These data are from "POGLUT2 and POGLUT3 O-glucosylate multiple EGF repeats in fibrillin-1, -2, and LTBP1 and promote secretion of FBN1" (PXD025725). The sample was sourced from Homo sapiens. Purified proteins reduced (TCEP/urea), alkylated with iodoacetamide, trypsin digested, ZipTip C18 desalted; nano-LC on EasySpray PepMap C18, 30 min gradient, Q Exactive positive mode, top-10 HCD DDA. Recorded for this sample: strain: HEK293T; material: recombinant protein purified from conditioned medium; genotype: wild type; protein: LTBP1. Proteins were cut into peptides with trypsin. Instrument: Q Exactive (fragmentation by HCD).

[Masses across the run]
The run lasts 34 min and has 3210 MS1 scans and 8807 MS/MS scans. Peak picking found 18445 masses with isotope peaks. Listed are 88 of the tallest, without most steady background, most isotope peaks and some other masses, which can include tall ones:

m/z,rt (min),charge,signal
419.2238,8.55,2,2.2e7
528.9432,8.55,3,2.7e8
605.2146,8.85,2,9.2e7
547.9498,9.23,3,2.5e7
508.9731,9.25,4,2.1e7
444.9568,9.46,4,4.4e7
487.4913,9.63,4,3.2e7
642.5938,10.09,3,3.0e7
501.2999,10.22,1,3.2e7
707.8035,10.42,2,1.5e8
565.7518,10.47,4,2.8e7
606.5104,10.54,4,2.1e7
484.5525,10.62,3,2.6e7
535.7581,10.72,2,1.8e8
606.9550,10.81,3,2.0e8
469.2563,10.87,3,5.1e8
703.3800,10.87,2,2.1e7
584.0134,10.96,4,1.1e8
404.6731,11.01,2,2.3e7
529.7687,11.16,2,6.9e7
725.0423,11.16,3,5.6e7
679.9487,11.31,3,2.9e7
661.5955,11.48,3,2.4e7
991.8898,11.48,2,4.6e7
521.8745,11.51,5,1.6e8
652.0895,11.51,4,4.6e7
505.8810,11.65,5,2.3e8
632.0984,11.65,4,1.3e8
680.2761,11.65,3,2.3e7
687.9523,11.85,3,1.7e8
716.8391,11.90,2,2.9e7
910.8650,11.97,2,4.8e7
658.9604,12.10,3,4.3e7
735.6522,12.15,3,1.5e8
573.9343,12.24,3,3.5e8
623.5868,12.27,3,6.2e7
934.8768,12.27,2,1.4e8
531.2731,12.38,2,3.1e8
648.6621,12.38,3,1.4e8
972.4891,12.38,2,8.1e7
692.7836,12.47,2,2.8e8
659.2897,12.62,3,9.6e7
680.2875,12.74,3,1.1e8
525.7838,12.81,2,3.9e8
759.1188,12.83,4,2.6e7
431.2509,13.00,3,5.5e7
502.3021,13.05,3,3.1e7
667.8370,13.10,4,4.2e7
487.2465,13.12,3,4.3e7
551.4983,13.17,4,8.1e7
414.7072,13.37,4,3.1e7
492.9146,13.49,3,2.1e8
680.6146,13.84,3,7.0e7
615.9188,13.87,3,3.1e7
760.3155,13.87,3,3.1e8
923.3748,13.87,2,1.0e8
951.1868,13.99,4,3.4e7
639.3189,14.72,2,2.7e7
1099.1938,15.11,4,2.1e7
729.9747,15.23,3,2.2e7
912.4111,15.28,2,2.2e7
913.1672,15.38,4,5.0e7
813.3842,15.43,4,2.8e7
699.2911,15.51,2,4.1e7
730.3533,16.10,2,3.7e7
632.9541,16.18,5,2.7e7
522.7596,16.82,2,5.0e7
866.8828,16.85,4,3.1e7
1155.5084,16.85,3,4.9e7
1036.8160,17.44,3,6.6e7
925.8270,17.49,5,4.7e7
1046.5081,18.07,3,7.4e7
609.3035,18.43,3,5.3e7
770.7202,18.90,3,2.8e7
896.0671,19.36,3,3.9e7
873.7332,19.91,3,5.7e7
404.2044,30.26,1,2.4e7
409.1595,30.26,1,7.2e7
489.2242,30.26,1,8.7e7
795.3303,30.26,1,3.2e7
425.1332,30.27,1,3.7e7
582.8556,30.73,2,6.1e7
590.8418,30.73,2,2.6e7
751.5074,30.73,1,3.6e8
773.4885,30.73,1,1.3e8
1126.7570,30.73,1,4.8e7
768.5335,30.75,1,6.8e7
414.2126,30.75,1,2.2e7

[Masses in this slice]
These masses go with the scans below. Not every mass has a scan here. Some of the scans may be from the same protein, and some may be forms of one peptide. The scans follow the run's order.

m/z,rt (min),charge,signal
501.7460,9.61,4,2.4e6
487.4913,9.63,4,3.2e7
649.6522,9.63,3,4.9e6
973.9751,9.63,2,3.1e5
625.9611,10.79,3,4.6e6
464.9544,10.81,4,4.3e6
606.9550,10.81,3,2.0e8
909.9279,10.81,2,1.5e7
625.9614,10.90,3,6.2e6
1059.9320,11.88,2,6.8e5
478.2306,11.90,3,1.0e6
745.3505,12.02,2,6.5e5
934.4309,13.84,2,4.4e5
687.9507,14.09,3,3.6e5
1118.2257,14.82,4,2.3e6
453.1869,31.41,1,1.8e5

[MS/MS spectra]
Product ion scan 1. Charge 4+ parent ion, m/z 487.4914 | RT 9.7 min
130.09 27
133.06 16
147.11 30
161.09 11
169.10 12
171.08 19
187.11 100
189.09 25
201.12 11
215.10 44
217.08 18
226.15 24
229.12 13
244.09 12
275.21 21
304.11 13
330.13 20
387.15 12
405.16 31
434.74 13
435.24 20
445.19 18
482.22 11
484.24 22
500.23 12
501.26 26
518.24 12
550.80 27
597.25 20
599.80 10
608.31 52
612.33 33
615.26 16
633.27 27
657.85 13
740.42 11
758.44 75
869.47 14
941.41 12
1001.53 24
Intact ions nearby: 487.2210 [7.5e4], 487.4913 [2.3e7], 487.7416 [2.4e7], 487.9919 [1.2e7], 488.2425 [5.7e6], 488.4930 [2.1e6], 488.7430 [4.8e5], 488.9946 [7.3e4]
Fragment assignments: {"147.11": "y1 +K", "275.21": "y2 +K", "758.44": "y6", "1001.53": "y8 +DQ", "501.26": "y8 2+", "550.80": "y9 2+ +V", "608.31": "y10 2+ +D", "657.85": "y11 2+ +V", "189.09": "b2 +TS", "405.16": "b4 +TD", "518.24": "b5 +L", "633.27": "b6 +D", "130.09": "y1-NH3", "740.42": "y6-H2O", "869.47": "y7-NH3", "434.74": "y7-H2O 2+", "435.24": "y7-NH3 2+", "171.08": "b2-H2O", "387.15": "b4-H2O", "500.23": "b5-H2O", "615.26": "b6-H2O", "161.09": "a2", "187.11": "internal DV-CO", "201.12": "internal DL-CO", "215.10": "internal DV", "217.08": "internal TD", "226.15": "internal PK", "229.12": "internal DL", "244.09": "internal DQ", "304.11": "internal STD", "330.13": "internal DVD", "445.19": "internal TDLD", "484.24": "internal PKEE", "612.33": "internal PKEEK"}
Leading candidate: TSTDLDVDVDQPKEEKK
Estimated confidence: 99%

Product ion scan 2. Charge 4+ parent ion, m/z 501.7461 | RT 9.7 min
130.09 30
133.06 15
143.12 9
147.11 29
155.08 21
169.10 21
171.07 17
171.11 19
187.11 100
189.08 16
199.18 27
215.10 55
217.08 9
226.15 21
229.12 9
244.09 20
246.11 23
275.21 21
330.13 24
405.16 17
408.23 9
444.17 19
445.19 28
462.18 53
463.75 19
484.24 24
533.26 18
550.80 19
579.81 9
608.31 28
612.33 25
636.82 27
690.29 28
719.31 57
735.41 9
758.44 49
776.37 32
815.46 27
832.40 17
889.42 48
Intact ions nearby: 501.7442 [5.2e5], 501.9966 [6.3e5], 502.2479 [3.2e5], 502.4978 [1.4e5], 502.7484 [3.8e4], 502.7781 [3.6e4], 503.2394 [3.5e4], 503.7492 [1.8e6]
Fragment assignments: {"147.11": "y1 +K", "275.21": "y2 +K", "758.44": "y6", "550.80": "y9 2+ +VDQ", "608.31": "y10 2+ +D", "246.11": "b2 +(cam)-TS", "462.18": "b4 +TD", "690.29": "b6 +LD", "130.09": "y1-NH3", "444.17": "b4-H2O", "330.13": "internal DVD", "445.19": "internal TDLD", "484.24": "internal PKEE", "612.33": "internal PKEEK"}
Leading candidate: (cam)-TSTDLDVDVDQPKEEKK
Estimated confidence: 35%

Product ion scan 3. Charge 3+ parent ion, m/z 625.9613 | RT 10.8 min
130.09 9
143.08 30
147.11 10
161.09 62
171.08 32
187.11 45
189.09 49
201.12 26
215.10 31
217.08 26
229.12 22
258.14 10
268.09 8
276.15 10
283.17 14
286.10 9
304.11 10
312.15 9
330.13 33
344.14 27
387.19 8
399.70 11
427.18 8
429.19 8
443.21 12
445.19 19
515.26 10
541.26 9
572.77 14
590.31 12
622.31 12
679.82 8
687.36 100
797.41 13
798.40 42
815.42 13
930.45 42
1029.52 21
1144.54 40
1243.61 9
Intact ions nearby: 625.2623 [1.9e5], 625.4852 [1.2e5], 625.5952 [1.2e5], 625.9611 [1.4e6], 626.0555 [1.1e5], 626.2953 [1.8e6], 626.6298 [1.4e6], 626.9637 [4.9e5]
Relative to scan 1, the neutral mass is about 71.07 Da lighter. Recurring here: that scan's b2 and y1. Moved by the same mass, divided by the ion's charge: that scan's y6 to 687.36 (y5 here), y8 to 930.45 (y7 here), y9 2+ to 515.26 (y8 2+ here), y10 2+ to 572.77 (y9 2+ here), y11 2+ to 622.31 (y10 2+ here).
Fragment assignments: {"147.11": "y1 +K", "276.15": "y2 +E", "590.31": "y4 +K(cam)E", "687.36": "y5 +P", "815.42": "y6 +Q", "930.45": "y7 +D", "1029.52": "y8 +V", "515.26": "y8 2+", "1144.54": "y9 +D", "572.77": "y9 2+", "1243.61": "y10 +V", "622.31": "y10 2+", "679.82": "y11 2+ +D", "189.09": "b2 +TS", "130.09": "y1-NH3", "258.14": "y2-H2O", "387.19": "y3-H2O", "797.41": "y6-H2O", "798.40": "y6-NH3", "399.70": "y6-NH3 2+", "171.08": "b2-H2O", "161.09": "a2", "187.11": "internal DV-CO", "201.12": "internal DL-CO", "215.10": "internal DV", "217.08": "internal TD", "229.12": "internal DL", "283.17": "internal PK(cam)", "286.10": "internal STD-H2O", "304.11": "internal STD", "330.13": "internal DVD", "344.14": "internal DLD", "429.19": "internal DVDV", "443.21": "internal DLDV", "445.19": "internal TDLD", "541.26": "internal PK(cam)EE"}
Leading candidate: TSTDLDVDVDQPK(cam)EEK
Estimated confidence: 65%
Not ruled out: TSTDLDVDVDQPKE(cam)EK [10%]
The fragments leave the site open.

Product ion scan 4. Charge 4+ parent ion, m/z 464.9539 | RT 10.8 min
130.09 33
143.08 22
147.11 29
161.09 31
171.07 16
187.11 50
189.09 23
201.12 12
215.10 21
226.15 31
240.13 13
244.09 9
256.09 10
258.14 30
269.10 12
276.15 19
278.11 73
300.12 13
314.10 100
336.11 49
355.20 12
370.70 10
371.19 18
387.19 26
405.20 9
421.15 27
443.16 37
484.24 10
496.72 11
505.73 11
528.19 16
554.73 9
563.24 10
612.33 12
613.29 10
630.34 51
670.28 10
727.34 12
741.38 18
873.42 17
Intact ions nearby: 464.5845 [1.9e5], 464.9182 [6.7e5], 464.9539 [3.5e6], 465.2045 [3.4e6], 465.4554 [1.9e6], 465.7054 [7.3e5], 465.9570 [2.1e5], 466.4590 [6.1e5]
Fragment assignments: none
Leading candidate: no confident match

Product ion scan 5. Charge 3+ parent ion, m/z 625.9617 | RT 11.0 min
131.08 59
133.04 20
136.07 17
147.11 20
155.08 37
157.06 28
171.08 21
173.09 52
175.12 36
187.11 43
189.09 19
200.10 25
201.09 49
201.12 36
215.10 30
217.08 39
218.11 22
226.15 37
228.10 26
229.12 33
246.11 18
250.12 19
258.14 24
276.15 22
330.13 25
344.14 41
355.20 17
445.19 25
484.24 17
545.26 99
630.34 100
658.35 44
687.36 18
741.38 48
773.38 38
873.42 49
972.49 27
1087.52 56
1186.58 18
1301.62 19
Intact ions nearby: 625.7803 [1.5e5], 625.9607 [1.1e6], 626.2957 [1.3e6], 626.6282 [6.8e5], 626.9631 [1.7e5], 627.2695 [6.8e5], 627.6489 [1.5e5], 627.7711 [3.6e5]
Fragment assignments: {"147.11": "y1 +K", "276.15": "y2 +E", "630.34": "y5 +PKE", "873.42": "y7 +DQ", "972.49": "y8 +V", "1087.52": "y9 +D", "1186.58": "y10 +V", "1301.62": "y11 +D", "246.11": "b2 +(cam)-TS", "258.14": "y2-H2O", "741.38": "y6-NH3", "228.10": "b2-H2O", "131.08": "a1", "218.11": "a2", "330.13": "internal DVD", "344.14": "internal DLD", "355.20": "internal PKE", "445.19": "internal TDLD", "484.24": "internal PKEE"}
Leading candidate: (cam)-TSTDLDVDVDQPKEEK
Estimated confidence: 65%

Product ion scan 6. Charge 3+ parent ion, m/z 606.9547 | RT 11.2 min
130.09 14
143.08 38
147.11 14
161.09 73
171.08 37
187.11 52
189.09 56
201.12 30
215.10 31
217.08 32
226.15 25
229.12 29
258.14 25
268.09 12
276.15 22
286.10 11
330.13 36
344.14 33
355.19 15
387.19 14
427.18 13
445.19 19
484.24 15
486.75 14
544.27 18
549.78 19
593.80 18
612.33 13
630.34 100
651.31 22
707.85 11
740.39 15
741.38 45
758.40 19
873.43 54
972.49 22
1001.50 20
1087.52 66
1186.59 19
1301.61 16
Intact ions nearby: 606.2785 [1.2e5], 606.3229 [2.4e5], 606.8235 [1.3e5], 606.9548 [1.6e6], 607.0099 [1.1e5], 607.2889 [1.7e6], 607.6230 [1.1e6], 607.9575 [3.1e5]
Against scan 1, the neutral mass is about 128.09 Da lighter. The peaks in common include scan 1's b2 and y1. Moved by the same mass, divided by the ion's charge: that scan's y6 to 630.34 (y5 here), y8 to 873.43 (y7 here), y9 2+ to 486.75 (y8 2+ here), y10 2+ to 544.27 (y9 2+ here), y11 2+ to 593.80 (y10 2+ here).
Fragment assignments: {"147.11": "y1 +K", "276.15": "y2 +E", "630.34": "y5 +PKE", "758.40": "y6 +Q", "873.43": "y7 +D", "972.49": "y8 +V", "486.75": "y8 2+", "1087.52": "y9 +D", "544.27": "y9 2+", "1186.59": "y10 +V", "593.80": "y10 2+", "1301.61": "y11 +D", "651.31": "y11 2+", "707.85": "y12 2+ +L", "189.09": "b2 +TS", "130.09": "y1-NH3", "258.14": "y2-H2O", "387.19": "y3-H2O", "612.33": "y5-H2O", "740.39": "y6-H2O", "741.38": "y6-NH3", "171.08": "b2-H2O", "161.09": "a2", "187.11": "internal DV-CO", "201.12": "internal DL-CO", "215.10": "internal DV", "217.08": "internal TD", "226.15": "internal PK", "229.12": "internal DL", "330.13": "internal DVD", "344.14": "internal DLD", "355.19": "internal PKE", "445.19": "internal TDLD", "484.24": "internal PKEE"}
Leading candidate: TSTDLDVDVDQPKEEK
Estimated confidence: 99%

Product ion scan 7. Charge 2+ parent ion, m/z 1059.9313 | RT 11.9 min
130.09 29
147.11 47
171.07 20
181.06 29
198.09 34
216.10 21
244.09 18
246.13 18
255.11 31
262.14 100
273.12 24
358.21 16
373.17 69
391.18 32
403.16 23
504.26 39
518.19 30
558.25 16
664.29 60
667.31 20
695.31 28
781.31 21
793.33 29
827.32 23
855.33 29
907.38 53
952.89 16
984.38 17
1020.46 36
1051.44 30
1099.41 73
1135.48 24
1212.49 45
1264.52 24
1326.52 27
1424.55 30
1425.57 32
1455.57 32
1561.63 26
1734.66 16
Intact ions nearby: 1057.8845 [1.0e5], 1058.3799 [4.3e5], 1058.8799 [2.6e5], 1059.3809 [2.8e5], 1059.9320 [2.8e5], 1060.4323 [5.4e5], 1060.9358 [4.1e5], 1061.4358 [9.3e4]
Fragment assignments: {"147.11": "y1 +K", "262.14": "y2 +D", "391.18": "y3 +E", "504.26": "y4 +L", "664.29": "y5 +C(cam)", "793.33": "y6 +E", "907.38": "y7 +N", "1020.46": "y8 +I", "1135.48": "y9 +D", "1264.52": "y10 +E", "1424.55": "y11 +C(cam)", "1561.63": "y12 +H", "781.31": "y12 2+", "216.10": "b2 +(cam)-AS", "273.12": "b3 +G", "558.25": "b6 +LGD", "695.31": "b7 +H", "855.33": "b8 +C(cam)", "984.38": "b9 +E", "1099.41": "b10 +D", "1212.49": "b11 +I", "1326.52": "b12 +N", "1455.57": "b13 +E", "130.09": "y1-NH3", "373.17": "y3-H2O", "198.09": "b2-H2O", "255.11": "b3-H2O", "667.31": "a7", "244.09": "internal NE", "403.16": "internal EC(cam)L", "518.19": "internal C(cam)EDI"}
Leading candidate: (cam)-ASGLGDHC(cam)EDINEC(cam)LEDK
Estimated confidence: 70%

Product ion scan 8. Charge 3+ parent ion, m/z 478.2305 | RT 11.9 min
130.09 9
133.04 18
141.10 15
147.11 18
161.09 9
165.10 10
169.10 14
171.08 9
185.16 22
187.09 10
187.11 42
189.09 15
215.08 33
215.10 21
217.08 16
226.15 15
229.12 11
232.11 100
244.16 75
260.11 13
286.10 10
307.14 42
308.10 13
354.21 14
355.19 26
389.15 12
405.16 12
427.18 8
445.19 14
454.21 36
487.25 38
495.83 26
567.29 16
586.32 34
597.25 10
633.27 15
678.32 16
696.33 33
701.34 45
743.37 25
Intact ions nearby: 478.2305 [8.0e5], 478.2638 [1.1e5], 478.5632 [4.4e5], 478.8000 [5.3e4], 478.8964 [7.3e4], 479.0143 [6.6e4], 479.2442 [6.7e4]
Relative to scan 6, this peptide measures about 386.17 Da lighter. Recurring here: scan 6's b2 and y1. Shifted by that mass: that scan's y5 to 244.16 (y2 here), y7 to 487.25 (y4 here), y8 to 586.32 (y5 here), y9 to 701.34 (y6 here).
Fragment assignments: {"147.11": "y1 +K", "244.16": "y2 +P", "487.25": "y4 +DQ", "586.32": "y5 +V", "701.34": "y6 +D", "189.09": "b2 +TS", "405.16": "b4 +TD", "633.27": "b6 +LD", "130.09": "y1-NH3", "226.15": "y2-H2O", "354.21": "y3-H2O", "355.19": "y3-NH3", "171.08": "b2-H2O", "161.09": "a2", "445.19": "internal TDLD"}
Leading candidate: TSTDLDVDVDQPK
Estimated confidence: 99%

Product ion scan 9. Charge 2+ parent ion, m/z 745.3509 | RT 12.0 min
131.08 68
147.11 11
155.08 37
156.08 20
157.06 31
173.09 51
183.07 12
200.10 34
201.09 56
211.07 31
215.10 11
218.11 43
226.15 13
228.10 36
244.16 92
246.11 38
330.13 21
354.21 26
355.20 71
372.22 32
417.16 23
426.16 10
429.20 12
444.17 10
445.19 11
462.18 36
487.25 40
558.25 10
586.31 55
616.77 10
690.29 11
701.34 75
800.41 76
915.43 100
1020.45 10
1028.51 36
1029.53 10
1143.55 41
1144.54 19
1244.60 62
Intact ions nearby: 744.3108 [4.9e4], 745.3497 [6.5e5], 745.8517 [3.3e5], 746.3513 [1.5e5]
Compared with scan 8, the neutral mass is about 57.02 Da heavier. Shared peaks include scan 8's y1, y2, y4, y5 and y6. Shifted by that mass: that scan's b2 to 246.11, b4 to 462.18, b6 to 690.29.
Fragment assignments: {"147.11": "y1 +K", "244.16": "y2 +P", "372.22": "y3 +Q", "487.25": "y4 +D", "586.31": "y5 +V", "701.34": "y6 +D", "800.41": "y7 +V", "915.43": "y8 +D", "1028.51": "y9 +L", "1143.55": "y10 +D", "1244.60": "y11 +T", "246.11": "b2 +(cam)-TS", "462.18": "b4 +TD", "690.29": "b6 +LD", "226.15": "y2-H2O", "354.21": "y3-H2O", "355.20": "y3-NH3", "228.10": "b2-H2O", "444.17": "b4-H2O", "131.08": "a1", "218.11": "a2", "215.10": "internal DV", "330.13": "internal DVD", "429.20": "internal DVDV", "445.19": "internal TDLD"}
Leading candidate: (cam)-TSTDLDVDVDQPK
Estimated confidence: 70%

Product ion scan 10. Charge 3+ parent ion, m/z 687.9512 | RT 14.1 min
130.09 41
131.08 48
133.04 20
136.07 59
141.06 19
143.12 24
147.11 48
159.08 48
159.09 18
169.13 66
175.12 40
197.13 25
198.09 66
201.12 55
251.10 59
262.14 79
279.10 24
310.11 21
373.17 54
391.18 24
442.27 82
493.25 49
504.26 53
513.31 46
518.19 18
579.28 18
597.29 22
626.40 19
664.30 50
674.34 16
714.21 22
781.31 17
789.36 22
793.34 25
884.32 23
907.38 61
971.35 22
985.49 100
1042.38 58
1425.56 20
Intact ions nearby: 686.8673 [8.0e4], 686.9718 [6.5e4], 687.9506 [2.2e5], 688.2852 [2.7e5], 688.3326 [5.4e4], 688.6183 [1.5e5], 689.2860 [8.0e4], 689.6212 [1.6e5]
Fragment assignments: {"147.11": "y1 +K", "262.14": "y2 +D", "391.18": "y3 +E", "504.26": "y4 +L", "664.30": "y5 +C(cam)", "793.34": "y6 +E", "907.38": "y7 +N", "781.31": "y12 2+", "159.08": "b2 +AS", "1042.38": "b10", "130.09": "y1-NH3", "373.17": "y3-H2O", "141.06": "b2-H2O", "198.09": "b3-H2O", "131.08": "a2", "310.11": "internal GDH", "518.19": "internal C(cam)EDI", "133.04": "C(cam) immonium"}
Leading candidate: ASGLGDHC(cam)EDINEC(cam)LEDK
Estimated confidence: 99%

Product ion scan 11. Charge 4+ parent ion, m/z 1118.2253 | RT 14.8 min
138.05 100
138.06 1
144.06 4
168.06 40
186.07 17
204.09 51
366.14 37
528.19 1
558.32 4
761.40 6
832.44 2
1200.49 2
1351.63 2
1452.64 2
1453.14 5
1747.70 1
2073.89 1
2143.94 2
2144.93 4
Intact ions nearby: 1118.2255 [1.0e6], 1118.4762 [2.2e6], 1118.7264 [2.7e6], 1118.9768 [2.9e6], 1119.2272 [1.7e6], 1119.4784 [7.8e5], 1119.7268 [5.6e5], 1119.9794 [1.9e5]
Fragment assignments: none
Leading candidate: unknown

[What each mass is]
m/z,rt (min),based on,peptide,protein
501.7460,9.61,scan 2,(cam)-TSTDLDVDVDQPKEEKK (only a guess),"LTBP1, if the peptide is right"
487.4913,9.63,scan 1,TSTDLDVDVDQPKEEKK,LTBP1
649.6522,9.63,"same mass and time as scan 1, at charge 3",TSTDLDVDVDQPKEEKK,LTBP1
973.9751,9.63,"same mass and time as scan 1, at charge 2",TSTDLDVDVDQPKEEKK,LTBP1
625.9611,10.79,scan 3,TSTDLDVDVDQPK(cam)EEK (uncertain),"LTBP1, if the peptide is right"
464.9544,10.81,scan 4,unassigned,-
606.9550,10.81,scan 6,TSTDLDVDVDQPKEEK,LTBP1
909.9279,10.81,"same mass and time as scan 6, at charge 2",TSTDLDVDVDQPKEEK,LTBP1
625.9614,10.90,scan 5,(cam)-TSTDLDVDVDQPKEEK (uncertain),"LTBP1, if the peptide is right"
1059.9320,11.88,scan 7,(cam)-ASGLGDHC(cam)EDINEC(cam)LEDK (uncertain),"LTBP1, if the peptide is right"
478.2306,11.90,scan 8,TSTDLDVDVDQPK,LTBP1
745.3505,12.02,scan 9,(cam)-TSTDLDVDVDQPK (uncertain),"LTBP1, if the peptide is right"
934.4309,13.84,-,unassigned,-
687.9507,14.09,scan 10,ASGLGDHC(cam)EDINEC(cam)LEDK,LTBP1
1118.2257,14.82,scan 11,unassigned,-
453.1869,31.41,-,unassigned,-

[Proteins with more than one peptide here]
- Scans 1, 6, 8 and 10: 4 peptides of Latent-transforming growth factor beta-binding protein 1 (LTBP1, Q14766). These scans cover residues 1152-1169 and 1331-1347 of its 1721 residues. Scans 2, 3, 5, 7 and 9 may belong here too.